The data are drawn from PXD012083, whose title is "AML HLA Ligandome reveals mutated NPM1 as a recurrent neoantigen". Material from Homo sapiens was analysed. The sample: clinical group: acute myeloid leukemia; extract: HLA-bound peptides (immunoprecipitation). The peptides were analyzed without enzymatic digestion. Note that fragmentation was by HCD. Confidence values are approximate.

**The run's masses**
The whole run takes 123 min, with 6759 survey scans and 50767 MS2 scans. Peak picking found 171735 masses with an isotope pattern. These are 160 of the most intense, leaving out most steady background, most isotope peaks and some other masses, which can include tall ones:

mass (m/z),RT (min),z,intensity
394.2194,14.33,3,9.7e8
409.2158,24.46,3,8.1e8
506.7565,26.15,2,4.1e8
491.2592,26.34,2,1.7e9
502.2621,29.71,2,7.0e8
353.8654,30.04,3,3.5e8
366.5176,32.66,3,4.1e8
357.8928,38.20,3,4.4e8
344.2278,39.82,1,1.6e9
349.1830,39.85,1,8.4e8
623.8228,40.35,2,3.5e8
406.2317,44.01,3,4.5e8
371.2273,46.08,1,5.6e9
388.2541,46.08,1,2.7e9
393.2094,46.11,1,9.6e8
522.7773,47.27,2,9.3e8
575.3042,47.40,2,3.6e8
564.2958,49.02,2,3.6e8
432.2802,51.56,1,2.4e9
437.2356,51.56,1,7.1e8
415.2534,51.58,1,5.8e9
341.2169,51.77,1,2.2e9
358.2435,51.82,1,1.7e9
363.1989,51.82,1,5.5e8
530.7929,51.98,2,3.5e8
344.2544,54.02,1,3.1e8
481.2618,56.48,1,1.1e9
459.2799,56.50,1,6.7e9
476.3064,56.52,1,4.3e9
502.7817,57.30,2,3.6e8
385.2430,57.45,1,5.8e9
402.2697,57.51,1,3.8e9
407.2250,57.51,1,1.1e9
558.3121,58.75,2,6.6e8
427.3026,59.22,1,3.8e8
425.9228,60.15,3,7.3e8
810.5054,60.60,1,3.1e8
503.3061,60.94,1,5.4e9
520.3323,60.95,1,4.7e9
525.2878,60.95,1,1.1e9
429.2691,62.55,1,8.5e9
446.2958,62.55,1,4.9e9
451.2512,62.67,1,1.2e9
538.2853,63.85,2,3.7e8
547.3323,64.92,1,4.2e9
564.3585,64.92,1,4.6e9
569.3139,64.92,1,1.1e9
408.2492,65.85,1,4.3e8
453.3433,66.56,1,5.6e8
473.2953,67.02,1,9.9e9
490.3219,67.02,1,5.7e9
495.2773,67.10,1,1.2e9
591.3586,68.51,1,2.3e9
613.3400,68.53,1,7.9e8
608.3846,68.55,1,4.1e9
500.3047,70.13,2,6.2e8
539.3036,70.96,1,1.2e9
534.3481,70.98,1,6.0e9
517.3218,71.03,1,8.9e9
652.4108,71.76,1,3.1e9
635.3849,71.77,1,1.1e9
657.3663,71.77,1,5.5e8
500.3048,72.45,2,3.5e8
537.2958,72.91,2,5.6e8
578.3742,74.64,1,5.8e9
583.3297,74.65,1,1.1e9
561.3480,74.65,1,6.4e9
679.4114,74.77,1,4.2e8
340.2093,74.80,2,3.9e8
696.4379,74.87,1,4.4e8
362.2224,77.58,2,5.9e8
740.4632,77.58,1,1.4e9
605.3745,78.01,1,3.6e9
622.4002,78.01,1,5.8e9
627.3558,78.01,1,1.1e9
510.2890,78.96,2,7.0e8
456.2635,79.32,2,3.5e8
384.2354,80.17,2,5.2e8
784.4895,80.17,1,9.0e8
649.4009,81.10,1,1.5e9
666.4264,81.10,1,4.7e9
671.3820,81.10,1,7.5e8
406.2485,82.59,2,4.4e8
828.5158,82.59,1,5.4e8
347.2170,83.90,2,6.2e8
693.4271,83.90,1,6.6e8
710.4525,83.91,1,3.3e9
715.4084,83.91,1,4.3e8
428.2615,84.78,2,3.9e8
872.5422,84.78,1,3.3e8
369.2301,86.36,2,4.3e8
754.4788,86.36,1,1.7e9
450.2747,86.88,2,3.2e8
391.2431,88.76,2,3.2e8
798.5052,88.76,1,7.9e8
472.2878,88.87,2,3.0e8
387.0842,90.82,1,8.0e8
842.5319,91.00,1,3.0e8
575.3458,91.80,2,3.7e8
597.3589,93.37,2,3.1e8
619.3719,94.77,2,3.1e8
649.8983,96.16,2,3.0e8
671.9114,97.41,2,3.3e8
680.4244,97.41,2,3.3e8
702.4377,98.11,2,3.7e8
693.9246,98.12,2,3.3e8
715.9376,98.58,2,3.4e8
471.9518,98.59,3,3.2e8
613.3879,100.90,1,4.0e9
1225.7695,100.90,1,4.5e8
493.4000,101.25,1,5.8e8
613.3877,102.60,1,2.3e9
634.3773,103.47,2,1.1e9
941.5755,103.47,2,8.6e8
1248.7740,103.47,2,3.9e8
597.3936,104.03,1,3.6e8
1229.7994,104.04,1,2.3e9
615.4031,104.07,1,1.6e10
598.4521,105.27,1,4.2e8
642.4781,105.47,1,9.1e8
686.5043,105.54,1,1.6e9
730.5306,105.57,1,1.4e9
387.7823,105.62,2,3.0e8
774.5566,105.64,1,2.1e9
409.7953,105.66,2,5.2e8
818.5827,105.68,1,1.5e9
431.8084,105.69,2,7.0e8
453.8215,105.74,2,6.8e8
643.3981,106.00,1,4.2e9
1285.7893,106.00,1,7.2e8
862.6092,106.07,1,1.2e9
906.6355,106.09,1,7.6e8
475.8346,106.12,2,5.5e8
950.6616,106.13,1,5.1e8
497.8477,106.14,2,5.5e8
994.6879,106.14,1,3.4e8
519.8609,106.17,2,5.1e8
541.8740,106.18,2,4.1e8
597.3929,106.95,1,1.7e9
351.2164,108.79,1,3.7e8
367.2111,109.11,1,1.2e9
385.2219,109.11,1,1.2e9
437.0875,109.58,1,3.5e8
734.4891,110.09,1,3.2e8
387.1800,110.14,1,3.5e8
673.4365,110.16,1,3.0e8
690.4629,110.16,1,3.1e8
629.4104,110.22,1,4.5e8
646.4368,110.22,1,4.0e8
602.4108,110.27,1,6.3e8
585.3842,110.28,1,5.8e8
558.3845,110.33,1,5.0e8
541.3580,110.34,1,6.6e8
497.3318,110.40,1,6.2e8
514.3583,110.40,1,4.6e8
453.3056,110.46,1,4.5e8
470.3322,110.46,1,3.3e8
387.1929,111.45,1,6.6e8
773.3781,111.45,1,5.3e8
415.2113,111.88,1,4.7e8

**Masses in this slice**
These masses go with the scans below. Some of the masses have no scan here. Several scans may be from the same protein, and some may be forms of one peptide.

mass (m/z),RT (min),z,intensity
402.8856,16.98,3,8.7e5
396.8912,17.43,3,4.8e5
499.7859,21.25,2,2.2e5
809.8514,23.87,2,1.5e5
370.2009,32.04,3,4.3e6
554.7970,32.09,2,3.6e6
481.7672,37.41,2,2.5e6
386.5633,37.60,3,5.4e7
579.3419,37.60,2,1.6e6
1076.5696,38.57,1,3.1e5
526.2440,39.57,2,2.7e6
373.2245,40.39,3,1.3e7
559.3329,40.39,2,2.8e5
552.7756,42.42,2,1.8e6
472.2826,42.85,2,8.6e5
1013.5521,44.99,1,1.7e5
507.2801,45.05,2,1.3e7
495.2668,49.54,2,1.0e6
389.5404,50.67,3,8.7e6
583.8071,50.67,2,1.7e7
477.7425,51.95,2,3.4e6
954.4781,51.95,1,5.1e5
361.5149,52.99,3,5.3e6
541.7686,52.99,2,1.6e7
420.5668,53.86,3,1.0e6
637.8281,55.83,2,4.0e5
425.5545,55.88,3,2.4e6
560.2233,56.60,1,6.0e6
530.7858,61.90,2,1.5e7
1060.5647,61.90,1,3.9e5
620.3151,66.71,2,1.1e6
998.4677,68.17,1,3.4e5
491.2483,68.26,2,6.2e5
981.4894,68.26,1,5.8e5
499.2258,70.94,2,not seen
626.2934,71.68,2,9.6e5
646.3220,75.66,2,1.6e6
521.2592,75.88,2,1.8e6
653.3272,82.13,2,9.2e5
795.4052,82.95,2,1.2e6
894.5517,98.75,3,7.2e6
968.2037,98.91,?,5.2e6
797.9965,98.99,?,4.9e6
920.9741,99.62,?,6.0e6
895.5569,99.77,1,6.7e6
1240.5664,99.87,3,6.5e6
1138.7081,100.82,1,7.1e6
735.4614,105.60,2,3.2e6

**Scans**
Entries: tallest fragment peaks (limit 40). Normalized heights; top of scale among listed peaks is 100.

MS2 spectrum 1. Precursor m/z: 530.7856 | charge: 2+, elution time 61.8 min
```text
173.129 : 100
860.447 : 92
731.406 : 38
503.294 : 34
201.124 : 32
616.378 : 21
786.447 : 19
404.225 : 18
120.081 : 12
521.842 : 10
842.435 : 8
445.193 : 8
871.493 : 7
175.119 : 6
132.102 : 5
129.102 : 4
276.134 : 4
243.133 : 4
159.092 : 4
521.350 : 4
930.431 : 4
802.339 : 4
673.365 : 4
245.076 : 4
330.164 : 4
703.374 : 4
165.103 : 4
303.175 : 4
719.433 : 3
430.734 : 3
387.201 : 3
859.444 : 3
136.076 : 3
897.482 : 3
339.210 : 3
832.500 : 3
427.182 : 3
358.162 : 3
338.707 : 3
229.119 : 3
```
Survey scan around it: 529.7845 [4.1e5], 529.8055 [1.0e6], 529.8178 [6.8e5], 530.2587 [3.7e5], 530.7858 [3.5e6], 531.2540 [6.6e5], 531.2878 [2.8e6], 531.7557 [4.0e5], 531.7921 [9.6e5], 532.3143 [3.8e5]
Call: SIEDIVTQR
ID confidence: 0.99
Protein: Microtubule-actin cross-linking factor 1, isoforms 1/2/3/4/5 (MACF1, Q9UPN3)
Identified fragments:
- 173.129: a2
- 860.447: y7
- 731.406: y6
- 503.294: y4
- 201.124: b2
- 616.378: y5
- 404.225: y3
- 842.435: y7-H2O
- 445.193: b4
- 175.119: y1
- 243.133: int(IE)
- 245.076: int(ED)
- 330.164: b3
- 303.175: y2
- 387.201: y3-NH3
- 427.182: b4-H2O
- 358.162: int(IED)
- 229.119: int(DI)

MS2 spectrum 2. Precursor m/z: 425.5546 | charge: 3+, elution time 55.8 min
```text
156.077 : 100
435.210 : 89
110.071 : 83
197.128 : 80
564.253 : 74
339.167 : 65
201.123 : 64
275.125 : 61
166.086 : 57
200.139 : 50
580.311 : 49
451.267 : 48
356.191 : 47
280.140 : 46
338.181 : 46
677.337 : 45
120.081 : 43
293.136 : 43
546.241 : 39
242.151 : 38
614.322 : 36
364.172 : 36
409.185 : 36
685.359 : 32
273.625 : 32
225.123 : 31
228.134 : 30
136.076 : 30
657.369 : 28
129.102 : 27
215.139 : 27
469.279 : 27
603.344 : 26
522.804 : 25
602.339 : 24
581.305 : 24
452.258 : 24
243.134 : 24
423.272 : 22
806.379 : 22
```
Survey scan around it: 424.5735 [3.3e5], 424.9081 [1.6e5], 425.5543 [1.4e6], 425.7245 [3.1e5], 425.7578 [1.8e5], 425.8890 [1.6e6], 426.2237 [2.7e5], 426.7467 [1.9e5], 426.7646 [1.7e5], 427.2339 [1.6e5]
Call: QLNIELEAAHH
ID confidence: 0.99
Protein: Nicotinamide phosphoribosyltransferase (NAMPT, P43490)
Identified fragments:
- 156.077: y1
- 435.210: y4
- 110.071: immonium H
- 564.253: y5
- 275.125: y2-H2O
- 200.139: int(LN-CO)
- 580.311: b5-H2O
- 451.267: b4-H2O
- 356.191: b3
- 280.140: int(AAH)
- 338.181: b3-H2O
- 677.337: y6
- 293.136: y2
- 546.241: y5-H2O
- 242.151: b2
- 364.172: y3
- 409.185: int(EAAH)
- 273.625: y5-H2O++
- 225.123: b2-NH3
- 228.134: int(LN)
- 215.139: int(IE-CO)
- 469.279: b4
- 243.134: int(IE)
- 806.379: y7

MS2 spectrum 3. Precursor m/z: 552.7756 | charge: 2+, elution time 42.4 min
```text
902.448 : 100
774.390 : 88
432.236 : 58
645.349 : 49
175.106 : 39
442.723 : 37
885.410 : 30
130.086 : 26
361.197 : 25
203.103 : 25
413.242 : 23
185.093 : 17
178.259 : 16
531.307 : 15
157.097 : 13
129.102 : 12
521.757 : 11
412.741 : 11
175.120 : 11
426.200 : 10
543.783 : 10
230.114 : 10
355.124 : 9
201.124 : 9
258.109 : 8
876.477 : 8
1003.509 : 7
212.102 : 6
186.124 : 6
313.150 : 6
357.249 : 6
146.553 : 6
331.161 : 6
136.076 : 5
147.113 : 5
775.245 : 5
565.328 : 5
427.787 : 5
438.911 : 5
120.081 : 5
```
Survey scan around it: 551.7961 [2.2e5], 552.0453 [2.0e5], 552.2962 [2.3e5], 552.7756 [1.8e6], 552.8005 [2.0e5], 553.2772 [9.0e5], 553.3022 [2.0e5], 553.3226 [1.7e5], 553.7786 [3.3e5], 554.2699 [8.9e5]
Call: TTQENVAWR
ID confidence: 0.99
Protein: Ubiquinol-cytochrome-c reductase complex assembly factor 3 (UQCC3, Q6UW78)
Identified fragments:
- 902.448: y7
- 774.390: y6
- 432.236: y3
- 645.349: y5
- 175.106: a2
- 442.723: y7-H2O++
- 885.410: y7-NH3
- 361.197: y2
- 203.103: b2
- 185.093: b2-H2O
- 531.307: y4
- 175.120: y1
- 230.114: int(TQ)
- 258.109: int(QE)
- 1003.509: y8
- 212.102: int(TQ-H2O)
- 313.150: b3-H2O
- 331.161: b3

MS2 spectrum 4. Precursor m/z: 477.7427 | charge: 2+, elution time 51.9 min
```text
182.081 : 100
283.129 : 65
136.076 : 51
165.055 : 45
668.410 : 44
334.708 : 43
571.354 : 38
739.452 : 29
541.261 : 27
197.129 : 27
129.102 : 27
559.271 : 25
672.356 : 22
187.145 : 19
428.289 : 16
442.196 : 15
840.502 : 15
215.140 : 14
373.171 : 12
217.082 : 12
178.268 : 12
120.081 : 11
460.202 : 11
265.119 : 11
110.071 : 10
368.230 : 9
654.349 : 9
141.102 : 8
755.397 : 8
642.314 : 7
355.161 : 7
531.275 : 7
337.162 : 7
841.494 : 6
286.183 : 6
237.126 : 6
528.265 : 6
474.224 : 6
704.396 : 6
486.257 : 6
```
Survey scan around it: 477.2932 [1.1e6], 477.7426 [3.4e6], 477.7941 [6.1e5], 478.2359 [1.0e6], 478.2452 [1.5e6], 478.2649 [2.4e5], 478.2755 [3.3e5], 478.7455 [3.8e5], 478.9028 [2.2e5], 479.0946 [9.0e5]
Call: DEKSVITY
ID confidence: 0.99
Protein: Microtubule-actin cross-linking factor 1, isoforms 1/2/3/4/5 (MACF1, Q9UPN3) (or a close relative)
Identified fragments:
- 182.081: y1
- 283.129: y2
- 136.076: immonium Y
- 541.261: b5-H2O
- 197.129: int(IT-H2O)
- 559.271: b5
- 672.356: b6
- 187.145: int(IT-CO)
- 428.289: int(KSVI)
- 442.196: b4-H2O
- 215.140: int(IT)
- 373.171: b3
- 217.082: a2
- 460.202: b4
- 265.119: y2-H2O
- 654.349: b6-H2O
- 755.397: b7-H2O
- 355.161: b3-H2O
- 531.275: a5

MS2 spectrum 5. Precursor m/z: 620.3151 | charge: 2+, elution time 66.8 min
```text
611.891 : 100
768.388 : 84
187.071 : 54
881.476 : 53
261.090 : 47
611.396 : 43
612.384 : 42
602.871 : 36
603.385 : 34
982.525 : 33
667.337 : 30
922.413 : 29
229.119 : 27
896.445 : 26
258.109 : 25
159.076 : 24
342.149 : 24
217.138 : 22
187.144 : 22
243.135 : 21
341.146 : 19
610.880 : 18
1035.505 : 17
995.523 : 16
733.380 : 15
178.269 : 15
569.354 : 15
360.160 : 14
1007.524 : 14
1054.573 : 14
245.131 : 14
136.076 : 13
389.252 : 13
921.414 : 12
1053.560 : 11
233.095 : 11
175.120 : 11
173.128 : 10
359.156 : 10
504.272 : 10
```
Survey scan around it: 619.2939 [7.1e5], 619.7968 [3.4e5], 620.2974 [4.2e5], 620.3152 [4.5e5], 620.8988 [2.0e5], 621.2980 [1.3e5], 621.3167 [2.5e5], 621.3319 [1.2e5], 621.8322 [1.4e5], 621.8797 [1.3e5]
Call: DAATLTYDTLR
ID confidence: 0.99
Protein: Cysteine protease ATG4B (ATG4B, Q9Y4P1)
Identified fragments:
- 768.388: y6
- 187.071: b2
- 881.476: y7
- 982.525: y8
- 667.337: y5
- 258.109: b3
- 159.076: a2
- 341.146: b4-H2O
- 136.076: immonium Y
- 389.252: y3
- 1053.560: y9
- 175.120: y1
- 359.156: b4
- 504.272: y4

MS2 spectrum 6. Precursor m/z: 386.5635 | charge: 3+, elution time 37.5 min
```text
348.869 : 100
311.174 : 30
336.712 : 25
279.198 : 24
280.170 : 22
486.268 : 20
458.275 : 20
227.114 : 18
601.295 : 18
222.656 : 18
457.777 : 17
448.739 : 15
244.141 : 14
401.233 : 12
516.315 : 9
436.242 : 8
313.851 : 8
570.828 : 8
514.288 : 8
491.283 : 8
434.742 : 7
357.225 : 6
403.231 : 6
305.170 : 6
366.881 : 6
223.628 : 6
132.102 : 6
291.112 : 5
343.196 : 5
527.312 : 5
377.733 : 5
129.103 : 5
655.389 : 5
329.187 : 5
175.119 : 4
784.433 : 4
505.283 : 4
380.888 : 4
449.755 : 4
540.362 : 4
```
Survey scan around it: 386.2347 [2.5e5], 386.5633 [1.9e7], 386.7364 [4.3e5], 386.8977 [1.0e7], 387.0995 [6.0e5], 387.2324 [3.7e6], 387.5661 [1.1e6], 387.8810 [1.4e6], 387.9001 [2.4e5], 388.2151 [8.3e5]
Call: SRIEDRRIL
ID confidence: 0.99
Protein: Nck-associated protein 1-like (NCKAP1L, P55160)
Identified fragments:
- 336.712: y5++
- 279.198: y4++
- 486.268: b4
- 458.275: a4
- 227.114: b2-NH3
- 601.295: b5
- 457.777: y7++
- 448.739: b7-NH3++
- 244.141: b2
- 401.233: y6++
- 357.225: b3
- 132.102: y1
- 527.312: y8-NH3++
- 655.389: y5-NH3
- 784.433: y6-NH3
- 505.283: b8-NH3++
- 380.888: p-NH3+++
- 540.362: y4-NH3

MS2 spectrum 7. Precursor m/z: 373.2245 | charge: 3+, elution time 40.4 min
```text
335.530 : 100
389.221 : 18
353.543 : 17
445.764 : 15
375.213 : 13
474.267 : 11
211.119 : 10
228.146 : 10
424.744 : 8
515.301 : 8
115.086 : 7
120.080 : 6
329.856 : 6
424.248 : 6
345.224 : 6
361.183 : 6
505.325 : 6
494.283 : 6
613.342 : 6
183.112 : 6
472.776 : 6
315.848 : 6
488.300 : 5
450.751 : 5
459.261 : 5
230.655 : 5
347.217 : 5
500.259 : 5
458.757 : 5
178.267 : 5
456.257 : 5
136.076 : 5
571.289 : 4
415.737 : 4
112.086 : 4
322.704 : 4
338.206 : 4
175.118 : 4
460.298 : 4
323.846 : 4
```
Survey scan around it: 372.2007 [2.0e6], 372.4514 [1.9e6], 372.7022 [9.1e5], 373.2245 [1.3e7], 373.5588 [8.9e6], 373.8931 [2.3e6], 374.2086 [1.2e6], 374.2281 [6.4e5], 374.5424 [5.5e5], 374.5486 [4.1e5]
Call: ARFLREGRL
ID confidence: 0.99
Protein: Telomere length regulation protein TEL2 homolog (TELO2, Q9Y4R8)
Identified fragments:
- 445.764: y7++
- 375.213: b3
- 474.267: y4
- 211.119: b2-NH3
- 228.146: b2
- 515.301: y8-NH3++
- 120.080: immonium F
- 345.224: y3
- 613.342: y5-NH3
- 488.300: b4
- 347.217: a3
- 456.257: y4-H2O
- 415.737: b7++
- 112.086: immonium R-NH3
- 322.704: b5++

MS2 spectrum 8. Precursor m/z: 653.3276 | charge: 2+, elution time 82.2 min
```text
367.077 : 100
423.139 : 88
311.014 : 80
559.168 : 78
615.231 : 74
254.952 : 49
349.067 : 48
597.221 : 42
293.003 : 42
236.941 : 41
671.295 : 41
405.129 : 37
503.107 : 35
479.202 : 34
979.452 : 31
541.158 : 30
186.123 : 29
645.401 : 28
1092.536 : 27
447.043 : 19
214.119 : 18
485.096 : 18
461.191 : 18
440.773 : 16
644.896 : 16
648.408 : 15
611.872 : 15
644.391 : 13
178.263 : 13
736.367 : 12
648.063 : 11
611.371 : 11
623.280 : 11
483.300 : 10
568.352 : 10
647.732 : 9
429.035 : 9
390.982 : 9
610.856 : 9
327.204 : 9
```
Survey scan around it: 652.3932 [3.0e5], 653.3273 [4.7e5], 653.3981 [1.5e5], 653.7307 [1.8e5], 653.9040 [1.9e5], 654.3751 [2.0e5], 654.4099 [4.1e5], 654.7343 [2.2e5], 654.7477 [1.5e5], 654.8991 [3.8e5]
Call: NVINEIMSTER
ID confidence: 0.90
Protein: Rho guanine nucleotide exchange factor 9 (ARHGEF9, O43307)
Identified fragments:
- 979.452: y8
- 186.123: a2
- 1092.536: y9
- 214.119: b2
- 736.367: y6
- 623.280: y5
- 327.204: b3

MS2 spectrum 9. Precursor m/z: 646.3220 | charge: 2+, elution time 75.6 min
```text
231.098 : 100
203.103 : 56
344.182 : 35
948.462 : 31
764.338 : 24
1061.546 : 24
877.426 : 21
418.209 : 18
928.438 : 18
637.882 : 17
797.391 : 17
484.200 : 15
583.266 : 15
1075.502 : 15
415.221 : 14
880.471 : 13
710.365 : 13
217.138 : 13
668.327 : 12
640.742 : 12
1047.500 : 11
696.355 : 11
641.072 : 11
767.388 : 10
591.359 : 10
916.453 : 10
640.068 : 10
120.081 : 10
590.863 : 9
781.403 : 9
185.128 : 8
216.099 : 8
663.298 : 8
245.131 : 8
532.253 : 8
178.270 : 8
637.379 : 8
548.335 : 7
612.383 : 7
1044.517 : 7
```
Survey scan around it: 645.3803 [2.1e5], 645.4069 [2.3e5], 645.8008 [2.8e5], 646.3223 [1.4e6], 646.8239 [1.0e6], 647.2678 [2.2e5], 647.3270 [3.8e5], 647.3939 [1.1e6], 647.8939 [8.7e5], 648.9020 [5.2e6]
Call: TELALTMNHVY
ID confidence: 0.99
Protein: Nck-associated protein 1-like (NCKAP1L, P55160)
Identified fragments:
- 231.098: b2
- 203.103: a2
- 344.182: b3
- 948.462: y8
- 764.338: y6
- 1061.546: y9
- 877.426: y7
- 418.209: y3
- 484.200: int(TMNH)
- 415.221: b4
- 185.128: int(LA)
- 663.298: y5
- 532.253: y4
- 1044.517: y9-NH3

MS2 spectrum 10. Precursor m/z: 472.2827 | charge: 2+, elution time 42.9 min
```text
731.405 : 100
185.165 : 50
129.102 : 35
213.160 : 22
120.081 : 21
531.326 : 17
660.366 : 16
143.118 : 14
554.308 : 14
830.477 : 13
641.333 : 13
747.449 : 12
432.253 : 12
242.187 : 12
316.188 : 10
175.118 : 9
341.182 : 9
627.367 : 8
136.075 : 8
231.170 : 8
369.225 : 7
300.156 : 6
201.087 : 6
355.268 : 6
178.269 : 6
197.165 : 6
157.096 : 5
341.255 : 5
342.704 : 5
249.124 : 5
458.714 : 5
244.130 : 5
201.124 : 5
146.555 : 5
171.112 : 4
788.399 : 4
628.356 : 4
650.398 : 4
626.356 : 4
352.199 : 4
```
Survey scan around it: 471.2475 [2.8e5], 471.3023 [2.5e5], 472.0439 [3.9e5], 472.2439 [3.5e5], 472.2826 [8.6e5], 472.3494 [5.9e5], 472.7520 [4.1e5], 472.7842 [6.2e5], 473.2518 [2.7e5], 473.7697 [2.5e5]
Call: IVAEVVSAR
ID confidence: 0.75
Runners-up: LVAEVEKR [0.20]
Another sequence also explains some of the peaks.
Protein: Telomere length regulation protein TEL2 homolog (TELO2, Q9Y4R8), if the peptide is right
Identified fragments, taking the likeliest candidate:
- 731.405: y7
- 185.165: a2
- 213.160: b2
- 531.326: y5
- 660.366: y6
- 143.118: int(VA-CO)
- 830.477: y8
- 432.253: y4
- 175.118: y1
- 300.156: int(VAE)
- 201.087: int(AE)
- 171.112: int(VA)

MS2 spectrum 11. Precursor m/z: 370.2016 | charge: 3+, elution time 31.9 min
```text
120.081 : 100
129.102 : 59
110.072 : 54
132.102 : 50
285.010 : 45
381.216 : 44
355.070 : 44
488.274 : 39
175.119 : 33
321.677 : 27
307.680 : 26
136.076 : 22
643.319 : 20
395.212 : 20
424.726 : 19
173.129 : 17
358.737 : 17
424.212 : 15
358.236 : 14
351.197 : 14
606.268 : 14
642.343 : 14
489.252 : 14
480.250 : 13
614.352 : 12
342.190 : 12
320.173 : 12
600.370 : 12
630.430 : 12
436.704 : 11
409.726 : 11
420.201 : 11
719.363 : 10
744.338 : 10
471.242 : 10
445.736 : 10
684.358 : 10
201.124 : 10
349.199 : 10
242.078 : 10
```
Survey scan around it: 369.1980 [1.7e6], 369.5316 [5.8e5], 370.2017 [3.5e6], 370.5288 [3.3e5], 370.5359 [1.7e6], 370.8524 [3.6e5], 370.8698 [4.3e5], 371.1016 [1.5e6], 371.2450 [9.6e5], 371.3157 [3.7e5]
Call: YRKGHFTSL
ID confidence: 0.99
Protein: Microtubule-actin cross-linking factor 1, isoforms 1/2/3/4/5 (MACF1, Q9UPN3)
Identified fragments:
- 120.081: immonium F
- 110.072: immonium H
- 132.102: y1
- 321.677: b5++
- 136.076: immonium Y
- 643.319: y6-H2O
- 395.212: b6++
- 642.343: b5
- 489.252: b8++
- 480.250: b8-H2O++
- 614.352: a5
- 320.173: b2
- 445.736: b7++
- 201.124: y2-H2O

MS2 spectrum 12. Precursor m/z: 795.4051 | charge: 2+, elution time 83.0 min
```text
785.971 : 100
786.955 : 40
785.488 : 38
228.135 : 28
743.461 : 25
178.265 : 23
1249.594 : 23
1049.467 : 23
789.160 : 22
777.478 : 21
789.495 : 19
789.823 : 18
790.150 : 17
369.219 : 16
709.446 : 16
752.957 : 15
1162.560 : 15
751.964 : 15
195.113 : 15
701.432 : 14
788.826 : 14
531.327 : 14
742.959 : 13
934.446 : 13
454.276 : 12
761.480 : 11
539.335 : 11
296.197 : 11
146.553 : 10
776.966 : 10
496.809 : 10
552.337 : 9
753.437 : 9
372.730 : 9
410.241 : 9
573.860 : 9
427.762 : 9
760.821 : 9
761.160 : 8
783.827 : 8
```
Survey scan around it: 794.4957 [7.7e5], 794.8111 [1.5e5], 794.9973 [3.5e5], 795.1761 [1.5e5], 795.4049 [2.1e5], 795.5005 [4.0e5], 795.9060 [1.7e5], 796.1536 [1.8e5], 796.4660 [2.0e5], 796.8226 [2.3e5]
Call: LNLSLDSSDVERLE
ID confidence: 0.90
Protein: Cysteine protease ATG4B (ATG4B, Q9Y4P1)
Identified fragments:
- 228.135: b2
- 1249.594: y11
- 1049.467: y9
- 1162.560: y10
- 934.446: y8
- 410.241: b4-H2O

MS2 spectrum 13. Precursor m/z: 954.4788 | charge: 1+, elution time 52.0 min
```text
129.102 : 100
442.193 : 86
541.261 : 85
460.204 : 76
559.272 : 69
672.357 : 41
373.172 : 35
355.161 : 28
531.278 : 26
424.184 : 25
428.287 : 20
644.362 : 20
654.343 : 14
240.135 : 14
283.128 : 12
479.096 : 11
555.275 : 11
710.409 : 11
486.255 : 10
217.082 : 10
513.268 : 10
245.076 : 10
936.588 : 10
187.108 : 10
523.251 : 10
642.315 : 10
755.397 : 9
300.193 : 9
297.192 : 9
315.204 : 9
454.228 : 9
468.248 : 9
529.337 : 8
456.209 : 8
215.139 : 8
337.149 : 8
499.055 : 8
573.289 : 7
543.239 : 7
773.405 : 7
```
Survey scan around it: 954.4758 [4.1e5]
Same neutral mass as scan 4, at another charge and at about the same time. Shared peaks include scan 4's b3, b4, b5, b6 and y2.
Call: DEKSVITY
ID confidence: 0.99
Protein: Microtubule-actin cross-linking factor 1, isoforms 1/2/3/4/5 (MACF1, Q9UPN3) (or a close relative)
Identified fragments:
- 442.193: b4-H2O
- 541.261: b5-H2O
- 460.204: b4
- 559.272: b5
- 672.357: b6
- 373.172: b3
- 531.278: a5
- 428.287: int(KSVI)
- 644.362: a6
- 654.343: b6-H2O
- 283.128: y2
- 710.409: y6
- 217.082: a2
- 245.076: b2
- 187.108: int(SV)
- 755.397: b7-H2O
- 300.193: int(SVI)
- 297.192: int(KSV-H2O)
- 315.204: int(KSV)
- 215.139: int(IT)
- 773.405: b7

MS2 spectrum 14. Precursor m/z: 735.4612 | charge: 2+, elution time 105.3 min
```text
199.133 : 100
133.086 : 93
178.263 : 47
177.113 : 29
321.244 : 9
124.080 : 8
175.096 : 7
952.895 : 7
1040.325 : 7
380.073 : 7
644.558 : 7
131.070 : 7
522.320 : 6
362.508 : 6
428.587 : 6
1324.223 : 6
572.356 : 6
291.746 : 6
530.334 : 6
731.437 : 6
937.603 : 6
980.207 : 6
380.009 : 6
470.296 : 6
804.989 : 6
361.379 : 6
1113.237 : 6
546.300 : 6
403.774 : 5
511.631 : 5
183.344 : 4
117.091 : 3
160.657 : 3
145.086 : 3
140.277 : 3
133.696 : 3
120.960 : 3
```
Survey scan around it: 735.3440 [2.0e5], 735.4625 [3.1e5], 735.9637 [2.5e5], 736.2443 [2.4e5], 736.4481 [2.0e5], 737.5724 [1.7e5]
Call: no reliable match

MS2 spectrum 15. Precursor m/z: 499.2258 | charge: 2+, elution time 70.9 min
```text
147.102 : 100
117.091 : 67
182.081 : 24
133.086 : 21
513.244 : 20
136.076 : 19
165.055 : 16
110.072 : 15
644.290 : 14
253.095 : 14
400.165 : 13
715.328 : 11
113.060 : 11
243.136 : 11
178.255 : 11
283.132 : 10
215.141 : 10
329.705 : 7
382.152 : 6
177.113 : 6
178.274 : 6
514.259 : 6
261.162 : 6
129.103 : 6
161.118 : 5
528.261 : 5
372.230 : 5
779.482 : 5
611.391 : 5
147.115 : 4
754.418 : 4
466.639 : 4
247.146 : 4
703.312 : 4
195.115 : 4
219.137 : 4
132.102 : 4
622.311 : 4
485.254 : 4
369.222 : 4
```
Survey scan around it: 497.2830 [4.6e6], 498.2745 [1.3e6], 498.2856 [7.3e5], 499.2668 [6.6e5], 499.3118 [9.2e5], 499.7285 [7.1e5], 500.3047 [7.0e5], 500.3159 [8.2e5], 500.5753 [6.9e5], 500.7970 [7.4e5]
Call: HDFIMATY
ID confidence: 0.99
Protein: ATP-binding cassette sub-family E member 1 (ABCE1, P61221)
Identified fragments:
- 182.081: y1
- 513.244: b4
- 136.076: immonium Y
- 110.072: immonium H
- 644.290: b5
- 253.095: b2
- 400.165: b3
- 715.328: b6
- 283.132: y2
- 382.152: b3-H2O
- 485.254: a4

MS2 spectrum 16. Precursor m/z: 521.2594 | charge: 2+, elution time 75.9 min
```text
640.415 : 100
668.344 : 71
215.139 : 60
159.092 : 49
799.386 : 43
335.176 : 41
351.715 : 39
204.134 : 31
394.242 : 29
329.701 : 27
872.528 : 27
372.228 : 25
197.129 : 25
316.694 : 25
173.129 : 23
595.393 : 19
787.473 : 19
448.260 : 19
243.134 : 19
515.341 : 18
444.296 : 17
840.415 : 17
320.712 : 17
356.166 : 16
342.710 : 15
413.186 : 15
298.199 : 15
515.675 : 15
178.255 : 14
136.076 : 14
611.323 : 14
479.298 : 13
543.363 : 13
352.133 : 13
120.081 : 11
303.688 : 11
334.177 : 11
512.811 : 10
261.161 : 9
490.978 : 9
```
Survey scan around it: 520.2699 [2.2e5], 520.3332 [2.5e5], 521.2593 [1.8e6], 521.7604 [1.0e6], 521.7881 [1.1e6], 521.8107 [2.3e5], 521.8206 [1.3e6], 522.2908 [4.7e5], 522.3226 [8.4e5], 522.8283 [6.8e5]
Call: ELMGYIMGK
ID confidence: 0.99
Protein: N-alpha-acetyltransferase 20 (NAA20, P61599)
Identified fragments:
- 668.344: y6
- 215.139: a2
- 799.386: y7
- 335.176: y3
- 204.134: y2
- 448.260: y4
- 243.134: b2
- 356.166: b3-H2O
- 413.186: b4-H2O
- 136.076: immonium Y
- 611.323: y5
- 352.133: int(MGY)
- 334.177: int(GYI)

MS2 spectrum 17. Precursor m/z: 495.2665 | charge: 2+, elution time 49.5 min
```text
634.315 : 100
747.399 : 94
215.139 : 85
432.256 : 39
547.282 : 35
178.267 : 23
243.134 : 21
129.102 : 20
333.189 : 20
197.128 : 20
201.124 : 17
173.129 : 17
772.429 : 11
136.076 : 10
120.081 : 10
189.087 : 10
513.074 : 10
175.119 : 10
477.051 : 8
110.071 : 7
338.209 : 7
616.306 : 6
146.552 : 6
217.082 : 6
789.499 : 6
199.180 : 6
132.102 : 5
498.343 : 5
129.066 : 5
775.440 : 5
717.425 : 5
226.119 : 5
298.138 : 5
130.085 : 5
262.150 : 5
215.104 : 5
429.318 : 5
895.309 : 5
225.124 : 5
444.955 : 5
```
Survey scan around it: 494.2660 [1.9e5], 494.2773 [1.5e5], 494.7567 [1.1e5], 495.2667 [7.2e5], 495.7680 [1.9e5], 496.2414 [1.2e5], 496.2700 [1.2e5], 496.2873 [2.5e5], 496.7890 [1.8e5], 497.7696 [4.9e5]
Call: EILSDVASR
ID confidence: 0.99
Protein: Cysteine protease ATG4B (ATG4B, Q9Y4P1)
Identified fragments:
- 634.315: y6
- 747.399: y7
- 215.139: a2
- 432.256: y4
- 547.282: y5
- 243.134: b2
- 333.189: y3
- 201.124: int(LS)
- 173.129: int(LS-CO)
- 175.119: y1
- 338.209: b3-H2O
- 616.306: y6-H2O
- 262.150: y2
- 215.104: int(DV)
- 225.124: b2-H2O

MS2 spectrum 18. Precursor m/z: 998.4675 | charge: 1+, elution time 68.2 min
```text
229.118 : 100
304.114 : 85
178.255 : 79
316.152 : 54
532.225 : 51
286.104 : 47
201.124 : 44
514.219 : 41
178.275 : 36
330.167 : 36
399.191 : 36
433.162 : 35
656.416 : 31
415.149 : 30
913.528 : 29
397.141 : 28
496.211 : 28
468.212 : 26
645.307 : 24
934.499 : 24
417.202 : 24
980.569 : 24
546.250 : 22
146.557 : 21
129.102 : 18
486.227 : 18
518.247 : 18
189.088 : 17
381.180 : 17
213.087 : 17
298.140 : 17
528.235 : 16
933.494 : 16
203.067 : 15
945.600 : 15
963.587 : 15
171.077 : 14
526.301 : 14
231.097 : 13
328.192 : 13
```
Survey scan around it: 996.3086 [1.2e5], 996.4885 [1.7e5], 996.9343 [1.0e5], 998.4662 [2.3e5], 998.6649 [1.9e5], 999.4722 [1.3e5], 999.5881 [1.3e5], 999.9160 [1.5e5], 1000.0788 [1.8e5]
Call: VETSDLSTF
ID confidence: 0.99
Protein: Nck-associated protein 1-like (NCKAP1L, P55160)
Identified fragments:
- 229.118: b2
- 304.114: int(TSD)
- 316.152: int(SDL)
- 532.225: b5
- 286.104: int(TSD-H2O)
- 201.124: a2
- 514.219: b5-H2O
- 330.167: b3
- 399.191: b4-H2O
- 645.307: b6
- 417.202: b4
- 298.140: int(SDL-H2O)

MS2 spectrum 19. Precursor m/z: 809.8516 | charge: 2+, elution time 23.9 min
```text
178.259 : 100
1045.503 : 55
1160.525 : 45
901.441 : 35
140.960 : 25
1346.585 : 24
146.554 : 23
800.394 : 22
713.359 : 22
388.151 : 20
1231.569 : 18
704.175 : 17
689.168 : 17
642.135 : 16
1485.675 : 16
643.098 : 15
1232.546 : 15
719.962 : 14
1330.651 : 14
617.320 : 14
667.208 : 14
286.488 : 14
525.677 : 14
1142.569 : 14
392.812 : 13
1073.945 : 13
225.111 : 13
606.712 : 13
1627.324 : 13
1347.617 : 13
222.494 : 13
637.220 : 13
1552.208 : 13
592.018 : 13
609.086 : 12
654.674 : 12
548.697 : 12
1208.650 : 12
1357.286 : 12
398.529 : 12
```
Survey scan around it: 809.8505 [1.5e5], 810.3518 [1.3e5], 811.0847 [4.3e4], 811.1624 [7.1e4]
Call: SGQDADGSTSPRSQEP
ID confidence: 0.90
Protein: Megakaryocyte-associated tyrosine-protein kinase (MATK, P42679)
Identified fragments:
- 1045.503: y10
- 1160.525: y11
- 901.441: y8
- 1346.585: y13
- 800.394: y7
- 713.359: y6
- 388.151: b4
- 1231.569: y12

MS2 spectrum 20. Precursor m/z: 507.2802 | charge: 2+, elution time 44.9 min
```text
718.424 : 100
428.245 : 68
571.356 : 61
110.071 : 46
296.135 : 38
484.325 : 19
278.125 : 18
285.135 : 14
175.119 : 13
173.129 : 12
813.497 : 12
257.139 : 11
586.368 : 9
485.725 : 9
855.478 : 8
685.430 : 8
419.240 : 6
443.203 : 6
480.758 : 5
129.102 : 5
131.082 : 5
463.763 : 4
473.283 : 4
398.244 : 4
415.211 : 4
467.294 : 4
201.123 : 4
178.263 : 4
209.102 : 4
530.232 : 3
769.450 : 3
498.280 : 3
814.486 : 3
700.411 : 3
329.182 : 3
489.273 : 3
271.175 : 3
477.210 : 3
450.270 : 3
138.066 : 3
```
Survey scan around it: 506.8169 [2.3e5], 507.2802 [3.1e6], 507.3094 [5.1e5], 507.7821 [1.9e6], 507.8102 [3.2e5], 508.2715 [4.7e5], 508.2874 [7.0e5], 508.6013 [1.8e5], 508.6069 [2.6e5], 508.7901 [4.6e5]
Call: SAHFSPVLR
ID confidence: 0.99
Protein: Telomere length regulation protein TEL2 homolog (TELO2, Q9Y4R8)
Identified fragments:
- 718.424: y6
- 428.245: y7++
- 571.356: y5
- 110.071: immonium H
- 296.135: b3
- 484.325: y4
- 278.125: b3-H2O
- 285.135: int(HF)
- 175.119: y1
- 257.139: int(HF-CO)
- 855.478: y7
- 419.240: y7-H2O++
- 443.203: b4
- 131.082: a2
- 463.763: y8++
- 415.211: a4
- 467.294: y4-NH3
- 209.102: int(AH)
- 530.232: b5
- 700.411: y6-H2O
- 271.175: y2-NH3

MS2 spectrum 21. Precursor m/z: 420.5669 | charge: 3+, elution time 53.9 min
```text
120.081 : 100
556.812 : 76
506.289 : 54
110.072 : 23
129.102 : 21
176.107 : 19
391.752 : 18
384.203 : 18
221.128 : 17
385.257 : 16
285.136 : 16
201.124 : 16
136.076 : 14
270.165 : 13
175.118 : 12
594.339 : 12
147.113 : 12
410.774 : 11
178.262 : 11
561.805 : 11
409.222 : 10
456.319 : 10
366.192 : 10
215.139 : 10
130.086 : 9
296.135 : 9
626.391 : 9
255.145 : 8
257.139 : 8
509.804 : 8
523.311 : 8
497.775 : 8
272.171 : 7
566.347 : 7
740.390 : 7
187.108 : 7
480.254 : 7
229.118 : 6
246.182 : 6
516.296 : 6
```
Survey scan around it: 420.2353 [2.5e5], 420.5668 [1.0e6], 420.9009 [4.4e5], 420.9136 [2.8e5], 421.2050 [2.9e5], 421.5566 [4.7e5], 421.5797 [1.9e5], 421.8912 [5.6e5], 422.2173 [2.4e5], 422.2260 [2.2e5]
Call: FTNDRLQLPR
ID confidence: 0.99
Protein: Leucyl-cystinyl aminopeptidase (LNPEP, Q9UIQ6)
Identified fragments:
- 120.081: immonium F
- 556.812: y9++
- 506.289: y8++
- 391.752: y6++
- 221.128: a2
- 385.257: y3
- 175.118: y1
- 626.391: y5
- 255.145: y2-NH3
- 497.775: y8-NH3++
- 272.171: y2

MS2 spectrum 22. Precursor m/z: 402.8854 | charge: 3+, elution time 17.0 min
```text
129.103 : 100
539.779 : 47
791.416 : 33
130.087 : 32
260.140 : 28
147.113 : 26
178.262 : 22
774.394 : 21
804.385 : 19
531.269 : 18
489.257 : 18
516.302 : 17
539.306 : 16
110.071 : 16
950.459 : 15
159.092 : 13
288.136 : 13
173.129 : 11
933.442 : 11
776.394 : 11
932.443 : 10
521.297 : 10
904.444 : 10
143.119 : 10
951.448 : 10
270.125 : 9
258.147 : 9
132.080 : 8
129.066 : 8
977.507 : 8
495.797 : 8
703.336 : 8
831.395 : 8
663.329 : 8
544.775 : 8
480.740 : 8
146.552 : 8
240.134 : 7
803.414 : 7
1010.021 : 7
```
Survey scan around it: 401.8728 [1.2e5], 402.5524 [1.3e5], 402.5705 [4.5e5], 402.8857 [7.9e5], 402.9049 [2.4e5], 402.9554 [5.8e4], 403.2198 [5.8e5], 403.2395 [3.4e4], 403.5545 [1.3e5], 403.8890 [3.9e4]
Call: KTWMRTQQK
ID confidence: 0.99
Protein: FAD-linked sulfhydryl oxidase ALR (GFER, P55789)
Identified fragments:
- 129.103: y1-H2O
- 539.779: y8++
- 791.416: y6
- 130.087: y1-NH3
- 147.113: y1
- 774.394: y6-NH3
- 531.269: y8-NH3++
- 489.257: y7++
- 159.092: immonium W
- 258.147: y2-NH3
- 977.507: y7
- 480.740: y7-NH3++

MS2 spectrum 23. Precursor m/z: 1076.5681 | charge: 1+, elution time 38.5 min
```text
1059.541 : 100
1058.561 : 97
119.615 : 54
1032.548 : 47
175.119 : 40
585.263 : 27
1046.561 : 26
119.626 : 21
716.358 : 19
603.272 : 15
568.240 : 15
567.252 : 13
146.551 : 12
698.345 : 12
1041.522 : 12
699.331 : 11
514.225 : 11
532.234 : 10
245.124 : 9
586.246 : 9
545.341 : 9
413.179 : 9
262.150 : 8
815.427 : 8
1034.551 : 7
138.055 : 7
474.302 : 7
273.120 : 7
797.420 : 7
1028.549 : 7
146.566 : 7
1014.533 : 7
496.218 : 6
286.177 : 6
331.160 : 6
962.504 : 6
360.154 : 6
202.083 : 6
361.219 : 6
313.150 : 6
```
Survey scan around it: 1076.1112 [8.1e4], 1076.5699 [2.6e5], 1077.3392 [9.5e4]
Call: NSASATALVSR
ID confidence: 0.99
Protein: Transcriptional repressor p66-alpha (GATAD2A, Q86YP4)
Identified fragments:
- 1059.541: p-NH3
- 1058.561: p-H2O
- 175.119: y1
- 585.263: b7-H2O
- 716.358: b8
- 603.272: b7
- 698.345: b8-H2O
- 699.331: b8-NH3
- 514.225: b6-H2O
- 532.234: b6
- 245.124: a3
- 586.246: b7-NH3
- 545.341: y5
- 413.179: b5-H2O
- 262.150: y2
- 815.427: b9
- 474.302: y4
- 273.120: b3
- 797.420: b9-H2O
- 286.177: int(TAL)
- 331.160: int(ASAT)
- 360.154: b4
- 202.083: b2
- 361.219: y3

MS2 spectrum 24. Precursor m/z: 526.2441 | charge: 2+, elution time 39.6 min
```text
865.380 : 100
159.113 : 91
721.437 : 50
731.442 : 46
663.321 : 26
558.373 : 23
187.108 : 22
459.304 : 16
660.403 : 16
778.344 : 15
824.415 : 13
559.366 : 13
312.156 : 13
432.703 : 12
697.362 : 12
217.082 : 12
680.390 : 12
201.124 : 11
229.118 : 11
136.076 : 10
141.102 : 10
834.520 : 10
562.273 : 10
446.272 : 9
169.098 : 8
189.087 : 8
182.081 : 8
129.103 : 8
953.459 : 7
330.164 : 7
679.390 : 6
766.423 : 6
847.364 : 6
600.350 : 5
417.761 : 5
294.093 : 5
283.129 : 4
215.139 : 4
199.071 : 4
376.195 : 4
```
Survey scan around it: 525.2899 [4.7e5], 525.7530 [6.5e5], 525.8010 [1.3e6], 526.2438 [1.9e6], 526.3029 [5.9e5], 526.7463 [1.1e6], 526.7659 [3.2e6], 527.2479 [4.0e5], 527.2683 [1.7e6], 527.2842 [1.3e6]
Call: SVSDTWNSR
ID confidence: 0.99
Protein: Microtubule-actin cross-linking factor 1, isoforms 1/2/3/4/5 (MACF1, Q9UPN3)
Identified fragments:
- 865.380: y7
- 159.113: a2
- 663.321: y5
- 187.108: b2
- 778.344: y6
- 217.082: int(DT)
- 562.273: y4
- 169.098: b2-H2O
- 189.087: int(DT-CO)
- 847.364: y7-H2O
- 199.071: int(DT-H2O)
- 376.195: y3

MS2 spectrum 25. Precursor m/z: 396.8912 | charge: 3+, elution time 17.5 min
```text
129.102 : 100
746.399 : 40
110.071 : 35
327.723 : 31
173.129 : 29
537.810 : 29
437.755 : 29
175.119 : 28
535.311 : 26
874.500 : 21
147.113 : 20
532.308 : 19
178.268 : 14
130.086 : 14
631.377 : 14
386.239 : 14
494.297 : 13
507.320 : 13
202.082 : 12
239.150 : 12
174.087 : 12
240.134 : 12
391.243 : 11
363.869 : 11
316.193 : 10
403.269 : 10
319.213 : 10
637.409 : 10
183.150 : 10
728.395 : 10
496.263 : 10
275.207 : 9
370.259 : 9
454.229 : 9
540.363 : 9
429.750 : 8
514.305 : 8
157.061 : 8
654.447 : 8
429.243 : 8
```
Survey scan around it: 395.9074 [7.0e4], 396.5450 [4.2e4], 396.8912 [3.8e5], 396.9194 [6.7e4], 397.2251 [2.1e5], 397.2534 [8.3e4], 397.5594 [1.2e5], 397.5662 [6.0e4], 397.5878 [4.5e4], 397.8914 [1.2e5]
Call: NSIKDVEQKK
ID confidence: 0.99
Protein: ATP-binding cassette sub-family E member 1 (ABCE1, P61221)
Identified fragments:
- 129.102: y1-H2O
- 746.399: y6
- 537.810: y9++
- 437.755: y7++
- 874.500: y7
- 147.113: y1
- 532.308: y4
- 130.086: y1-NH3
- 631.377: y5
- 386.239: y3-NH3
- 494.297: y8++
- 202.082: b2
- 174.087: a2
- 316.193: y5++
- 403.269: y3
- 728.395: y6-H2O
- 275.207: y2
- 514.305: y4-H2O
- 429.243: y7-NH3++

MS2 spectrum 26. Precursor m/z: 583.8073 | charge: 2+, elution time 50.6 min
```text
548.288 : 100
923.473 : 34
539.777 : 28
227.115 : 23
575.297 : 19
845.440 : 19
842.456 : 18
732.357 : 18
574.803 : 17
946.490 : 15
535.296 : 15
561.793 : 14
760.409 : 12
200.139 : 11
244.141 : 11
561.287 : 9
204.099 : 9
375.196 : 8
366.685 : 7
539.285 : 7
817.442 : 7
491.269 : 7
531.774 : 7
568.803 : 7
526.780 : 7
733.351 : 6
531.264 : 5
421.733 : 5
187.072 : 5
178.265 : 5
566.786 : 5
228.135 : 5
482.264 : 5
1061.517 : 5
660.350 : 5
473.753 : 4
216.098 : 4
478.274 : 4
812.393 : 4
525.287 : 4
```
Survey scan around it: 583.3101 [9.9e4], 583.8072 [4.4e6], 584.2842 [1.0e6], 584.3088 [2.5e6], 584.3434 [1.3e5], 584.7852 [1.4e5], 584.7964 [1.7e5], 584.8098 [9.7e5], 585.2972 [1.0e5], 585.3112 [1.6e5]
Call: SRYWRITNA
ID confidence: 0.99
Protein: F-box only protein 3 (FBXO3, Q9UK99)
Identified fragments:
- 923.473: y7
- 227.115: b2-NH3
- 575.297: p-NH3++
- 845.440: b6-NH3
- 732.357: b5-NH3
- 574.803: p-H2O++
- 946.490: b7-NH3
- 760.409: y6
- 244.141: b2
- 204.099: y2
- 375.196: b5++
- 366.685: b5-NH3++
- 539.285: b8++
- 531.774: y8-NH3++
- 187.072: y2-NH3
- 482.264: b7++
- 473.753: b7-NH3++
- 216.098: int(TN)

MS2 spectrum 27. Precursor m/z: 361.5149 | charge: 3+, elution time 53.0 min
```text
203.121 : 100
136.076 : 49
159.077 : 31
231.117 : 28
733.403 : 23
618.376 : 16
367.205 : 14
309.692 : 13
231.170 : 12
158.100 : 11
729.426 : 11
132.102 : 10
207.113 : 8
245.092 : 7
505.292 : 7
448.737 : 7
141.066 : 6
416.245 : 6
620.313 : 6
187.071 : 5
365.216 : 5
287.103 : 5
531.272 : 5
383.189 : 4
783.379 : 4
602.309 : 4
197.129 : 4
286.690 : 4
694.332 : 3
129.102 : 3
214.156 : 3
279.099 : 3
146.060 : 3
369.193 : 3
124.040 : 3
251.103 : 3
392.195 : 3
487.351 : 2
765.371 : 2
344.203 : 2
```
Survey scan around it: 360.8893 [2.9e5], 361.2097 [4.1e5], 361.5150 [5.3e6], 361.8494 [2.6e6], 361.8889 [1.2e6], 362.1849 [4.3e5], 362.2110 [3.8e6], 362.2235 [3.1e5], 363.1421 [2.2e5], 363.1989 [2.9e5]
Call: DAYDMRKAL
ID confidence: 0.99
Protein: N-alpha-acetyltransferase 20 (NAA20, P61599)
Identified fragments:
- 136.076: immonium Y
- 159.077: a2
- 733.403: y6
- 618.376: y5
- 367.205: y6++
- 309.692: y5++
- 132.102: y1
- 448.737: y7++
- 416.245: int(MRK)
- 187.071: b2
- 531.272: int(DMRK)

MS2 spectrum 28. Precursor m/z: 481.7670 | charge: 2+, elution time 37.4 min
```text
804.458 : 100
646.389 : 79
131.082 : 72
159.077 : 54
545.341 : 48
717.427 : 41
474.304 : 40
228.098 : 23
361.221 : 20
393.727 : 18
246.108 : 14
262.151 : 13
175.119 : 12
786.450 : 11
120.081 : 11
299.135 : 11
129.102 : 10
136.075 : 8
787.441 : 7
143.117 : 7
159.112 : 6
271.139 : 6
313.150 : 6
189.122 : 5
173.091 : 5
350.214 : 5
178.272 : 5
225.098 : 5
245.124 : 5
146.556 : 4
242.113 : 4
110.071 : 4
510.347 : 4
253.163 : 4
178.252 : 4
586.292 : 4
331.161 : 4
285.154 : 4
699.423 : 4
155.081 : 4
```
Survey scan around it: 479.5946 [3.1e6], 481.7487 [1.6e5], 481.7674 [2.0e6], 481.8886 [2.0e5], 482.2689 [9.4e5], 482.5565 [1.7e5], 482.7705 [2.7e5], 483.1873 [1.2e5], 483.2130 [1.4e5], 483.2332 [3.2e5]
Relative to scan 23, the neutral mass is about 114.04 Da lighter. Recurring here: that scan's y1, y2, y3, y4 and y5. Shifted by that mass: that scan's b3 to 159.077 (b2 here), b4 to 246.108 (b3 here).
Call: SASATALVSR
ID confidence: 0.99
Protein: Transcriptional repressor p66-alpha (GATAD2A, Q86YP4)
Identified fragments:
- 804.458: y8
- 646.389: y6
- 131.082: a2
- 159.077: b2
- 545.341: y5
- 717.427: y7
- 474.304: y4
- 228.098: b3-H2O
- 361.221: y3
- 393.727: y8-H2O++
- 246.108: b3
- 262.151: y2
- 175.119: y1
- 786.450: y8-H2O
- 299.135: b4-H2O
- 173.091: int(AT)
- 350.214: y7-H2O++
- 245.124: y2-NH3
- 331.161: int(ASAT)
- 699.423: y7-H2O
- 155.081: int(AT-H2O)

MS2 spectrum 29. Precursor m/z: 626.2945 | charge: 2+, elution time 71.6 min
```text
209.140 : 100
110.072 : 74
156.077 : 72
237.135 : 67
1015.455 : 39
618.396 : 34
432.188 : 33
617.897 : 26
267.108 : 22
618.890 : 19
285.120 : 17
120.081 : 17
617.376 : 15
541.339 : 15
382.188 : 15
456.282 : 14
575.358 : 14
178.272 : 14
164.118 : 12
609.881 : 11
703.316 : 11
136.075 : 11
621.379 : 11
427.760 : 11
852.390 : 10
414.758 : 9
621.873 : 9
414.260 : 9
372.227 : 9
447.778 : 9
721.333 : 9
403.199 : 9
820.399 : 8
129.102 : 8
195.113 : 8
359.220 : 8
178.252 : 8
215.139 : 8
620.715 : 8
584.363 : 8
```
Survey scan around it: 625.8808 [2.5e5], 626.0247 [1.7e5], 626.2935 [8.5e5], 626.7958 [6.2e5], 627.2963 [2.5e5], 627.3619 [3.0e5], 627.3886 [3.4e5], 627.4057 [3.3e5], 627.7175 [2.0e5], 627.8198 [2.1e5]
Call: HVYSFSVFEH
ID confidence: 0.99
Protein: Nck-associated protein 1-like (NCKAP1L, P55160)
Identified fragments:
- 209.140: a2
- 110.072: immonium H
- 156.077: y1
- 237.135: b2
- 1015.455: y8
- 432.188: y3
- 267.108: y2-H2O
- 285.120: y2
- 120.081: immonium F
- 382.188: b3-H2O
- 703.316: b6-H2O
- 136.075: immonium Y
- 852.390: y7
- 721.333: b6
- 820.399: b7

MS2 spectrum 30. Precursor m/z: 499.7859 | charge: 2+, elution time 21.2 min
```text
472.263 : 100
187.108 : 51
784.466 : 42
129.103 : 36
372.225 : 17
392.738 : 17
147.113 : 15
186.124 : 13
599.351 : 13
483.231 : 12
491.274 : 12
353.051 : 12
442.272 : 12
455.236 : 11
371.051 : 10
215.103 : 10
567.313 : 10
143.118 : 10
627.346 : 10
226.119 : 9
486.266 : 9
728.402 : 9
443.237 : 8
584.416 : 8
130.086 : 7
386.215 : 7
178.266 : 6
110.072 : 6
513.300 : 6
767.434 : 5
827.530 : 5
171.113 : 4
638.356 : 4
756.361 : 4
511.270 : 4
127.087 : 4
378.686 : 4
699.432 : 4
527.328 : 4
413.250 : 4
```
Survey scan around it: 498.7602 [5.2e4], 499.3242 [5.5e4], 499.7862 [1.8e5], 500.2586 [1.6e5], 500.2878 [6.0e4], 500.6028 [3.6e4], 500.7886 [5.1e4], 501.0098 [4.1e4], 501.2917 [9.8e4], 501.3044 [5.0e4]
Call: DVGKINPQK
ID confidence: 0.99
Protein: AP-3 complex subunit mu-2 (AP3M2, P53677)
Identified fragments:
- 187.108: a2
- 784.466: y7
- 129.103: y1-H2O
- 372.225: y3
- 392.738: y7++
- 147.113: y1
- 186.124: int(GK)
- 599.351: y5
- 491.274: p-NH3++
- 442.272: y8++
- 215.103: b2
- 627.346: b6
- 226.119: int(PQ)
- 486.266: y4
- 130.086: y1-NH3
- 513.300: b5
- 767.434: y7-NH3
- 413.250: int(GKIN)

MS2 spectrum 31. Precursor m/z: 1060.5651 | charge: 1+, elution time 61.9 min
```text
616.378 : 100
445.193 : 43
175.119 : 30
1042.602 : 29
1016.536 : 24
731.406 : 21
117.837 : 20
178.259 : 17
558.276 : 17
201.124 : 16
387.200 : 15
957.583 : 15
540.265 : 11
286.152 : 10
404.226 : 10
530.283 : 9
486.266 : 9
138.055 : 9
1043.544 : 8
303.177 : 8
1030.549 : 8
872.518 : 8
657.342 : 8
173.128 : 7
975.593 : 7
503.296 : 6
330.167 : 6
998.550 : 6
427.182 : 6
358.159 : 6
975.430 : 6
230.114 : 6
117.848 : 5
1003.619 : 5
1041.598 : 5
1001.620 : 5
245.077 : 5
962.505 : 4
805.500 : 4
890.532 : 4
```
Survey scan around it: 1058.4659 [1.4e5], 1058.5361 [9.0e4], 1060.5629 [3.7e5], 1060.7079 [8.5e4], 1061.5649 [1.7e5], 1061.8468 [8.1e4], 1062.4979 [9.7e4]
The same neutral mass as scan 1, at another charge and at about the same time. The peaks in common include scan 1's b3, b4, y1, y2, y3, y4, y5 and y6.
Call: SIEDIVTQR
ID confidence: 0.99
Protein: Microtubule-actin cross-linking factor 1, isoforms 1/2/3/4/5 (MACF1, Q9UPN3)
Identified fragments:
- 616.378: y5
- 445.193: b4
- 175.119: y1
- 731.406: y6
- 558.276: b5
- 201.124: b2
- 540.265: b5-H2O
- 404.226: y3
- 530.283: a5
- 486.266: y4-NH3
- 1043.544: p-NH3
- 303.177: y2
- 657.342: b6
- 173.128: a2
- 503.296: y4
- 330.167: b3
- 427.182: b4-H2O
- 358.159: int(IED)
- 230.114: int(TQ)
- 245.077: int(ED)

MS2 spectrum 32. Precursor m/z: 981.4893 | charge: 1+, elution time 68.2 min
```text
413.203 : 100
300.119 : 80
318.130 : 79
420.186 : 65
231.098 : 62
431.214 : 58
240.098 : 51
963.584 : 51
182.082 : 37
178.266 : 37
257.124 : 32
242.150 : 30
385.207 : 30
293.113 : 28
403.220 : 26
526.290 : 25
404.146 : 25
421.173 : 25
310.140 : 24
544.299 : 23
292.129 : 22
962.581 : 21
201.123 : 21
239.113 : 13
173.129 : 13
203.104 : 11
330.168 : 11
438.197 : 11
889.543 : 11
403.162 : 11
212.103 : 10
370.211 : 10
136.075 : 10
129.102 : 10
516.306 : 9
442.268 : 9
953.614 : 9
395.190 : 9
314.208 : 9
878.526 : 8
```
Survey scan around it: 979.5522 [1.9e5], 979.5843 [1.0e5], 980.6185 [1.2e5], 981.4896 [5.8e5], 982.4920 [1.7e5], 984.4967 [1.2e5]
Call: TESLIQQY
ID confidence: 0.99
Protein: Microtubule-actin cross-linking factor 1, isoforms 1/2/3/4/5 (MACF1, Q9UPN3)
Identified fragments:
- 413.203: b4-H2O
- 318.130: b3
- 420.186: y3-H2O
- 231.098: b2
- 431.214: b4
- 182.082: y1
- 403.220: a4
- 526.290: b5-H2O
- 310.140: y2
- 544.299: b5
- 292.129: y2-H2O
- 203.104: a2
- 330.168: int(ESL)
- 438.197: y3
- 370.211: int(IQQ)
- 136.075: immonium Y
- 516.306: a5
- 442.268: int(SLIQ)
- 314.208: int(SLI)

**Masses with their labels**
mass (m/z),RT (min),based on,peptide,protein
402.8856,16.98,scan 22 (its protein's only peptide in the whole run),KTWMRTQQK,GFER (rests on one peptide)
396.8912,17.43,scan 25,NSIKDVEQKK,ABCE1
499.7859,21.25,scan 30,DVGKINPQK,AP3M2
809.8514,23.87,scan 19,SGQDADGSTSPRSQEP,MATK
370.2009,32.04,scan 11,YRKGHFTSL,MACF1
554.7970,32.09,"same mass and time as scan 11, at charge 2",YRKGHFTSL,MACF1
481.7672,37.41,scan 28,SASATALVSR,GATAD2A
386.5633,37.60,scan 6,SRIEDRRIL,NCKAP1L
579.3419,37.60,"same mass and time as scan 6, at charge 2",SRIEDRRIL,NCKAP1L
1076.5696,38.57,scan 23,NSASATALVSR,GATAD2A
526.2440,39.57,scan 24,SVSDTWNSR,MACF1
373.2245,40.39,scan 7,ARFLREGRL,TELO2
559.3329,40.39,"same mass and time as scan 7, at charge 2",ARFLREGRL,TELO2
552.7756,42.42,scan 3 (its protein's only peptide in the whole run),TTQENVAWR,UQCC3 (rests on one peptide)
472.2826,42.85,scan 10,IVAEVVSAR (uncertain),"TELO2, if the peptide is right"
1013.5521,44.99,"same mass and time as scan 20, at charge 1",SAHFSPVLR,TELO2
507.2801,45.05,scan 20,SAHFSPVLR,TELO2
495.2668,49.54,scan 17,EILSDVASR,ATG4B
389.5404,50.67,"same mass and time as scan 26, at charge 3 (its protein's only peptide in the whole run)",SRYWRITNA,FBXO3 (rests on one peptide)
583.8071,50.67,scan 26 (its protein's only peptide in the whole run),SRYWRITNA,FBXO3 (rests on one peptide)
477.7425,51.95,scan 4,DEKSVITY,MACF1 (or a close relative)
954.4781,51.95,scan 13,DEKSVITY,MACF1 (or a close relative)
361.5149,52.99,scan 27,DAYDMRKAL,NAA20
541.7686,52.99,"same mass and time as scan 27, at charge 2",DAYDMRKAL,NAA20
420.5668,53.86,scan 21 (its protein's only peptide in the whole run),FTNDRLQLPR,LNPEP (rests on one peptide)
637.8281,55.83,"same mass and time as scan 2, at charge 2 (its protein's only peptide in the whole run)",QLNIELEAAHH,NAMPT (rests on one peptide)
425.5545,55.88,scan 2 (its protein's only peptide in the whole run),QLNIELEAAHH,NAMPT (rests on one peptide)
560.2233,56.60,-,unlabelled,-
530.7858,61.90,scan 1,SIEDIVTQR,MACF1
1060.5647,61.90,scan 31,SIEDIVTQR,MACF1
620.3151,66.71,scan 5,DAATLTYDTLR,ATG4B
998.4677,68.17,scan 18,VETSDLSTF,NCKAP1L
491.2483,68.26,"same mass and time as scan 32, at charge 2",TESLIQQY,MACF1
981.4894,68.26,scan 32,TESLIQQY,MACF1
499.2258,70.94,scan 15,HDFIMATY,ABCE1
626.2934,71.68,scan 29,HVYSFSVFEH,NCKAP1L
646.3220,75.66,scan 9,TELALTMNHVY,NCKAP1L
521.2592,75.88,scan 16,ELMGYIMGK,NAA20
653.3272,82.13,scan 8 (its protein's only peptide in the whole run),NVINEIMSTER,ARHGEF9 (rests on one peptide)
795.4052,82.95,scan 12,LNLSLDSSDVERLE,ATG4B
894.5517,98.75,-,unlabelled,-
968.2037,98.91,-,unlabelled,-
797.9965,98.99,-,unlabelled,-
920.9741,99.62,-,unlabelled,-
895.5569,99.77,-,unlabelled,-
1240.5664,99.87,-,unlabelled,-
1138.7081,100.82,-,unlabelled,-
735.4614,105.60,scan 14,unlabelled,-

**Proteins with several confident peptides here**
- Scans 1, 4, 11, 13, 24, 31 and 32: 5 peptides of Microtubule-actin cross-linking factor 1, isoforms 1/2/3/4/5 (MACF1, Q9UPN3). These scans cover residues 282-289, 527-535, 3259-3267, 3462-3470 and 5754-5761 of its 7388 residues. 1 of the peptides could also come from a close relative.
- Scans 5, 12 and 17: 3 peptides of Cysteine protease ATG4B (ATG4B, Q9Y4P1). These scans cover residues 2-12, 41-49 and 365-378 of its 393 residues.
- Scans 6, 9, 18 and 29: 4 peptides of Nck-associated protein 1-like (NCKAP1L, P55160). These scans cover residues 146-154, 533-541 and 684-701 of its 1127 residues.
- Scans 7 and 20: 2 peptides of Telomere length regulation protein TEL2 homolog (TELO2, Q9Y4R8). These scans cover residues 56-64 and 125-133 of its 837 residues. Scan 10 may belong here too.
- Scans 15 and 25: 2 peptides of ATP-binding cassette sub-family E member 1 (ABCE1, P61221). These scans cover residues 520-527 and 581-590 of its 599 residues.
- Scans 16 and 27: 2 peptides of N-alpha-acetyltransferase 20 (NAA20, P61599). These scans cover residues 52-60 and 148-156 of its 178 residues.
- Scans 23 and 28: 2 peptides of Transcriptional repressor p66-alpha (GATAD2A, Q86YP4). These scans cover residues 553-563 of its 633 residues.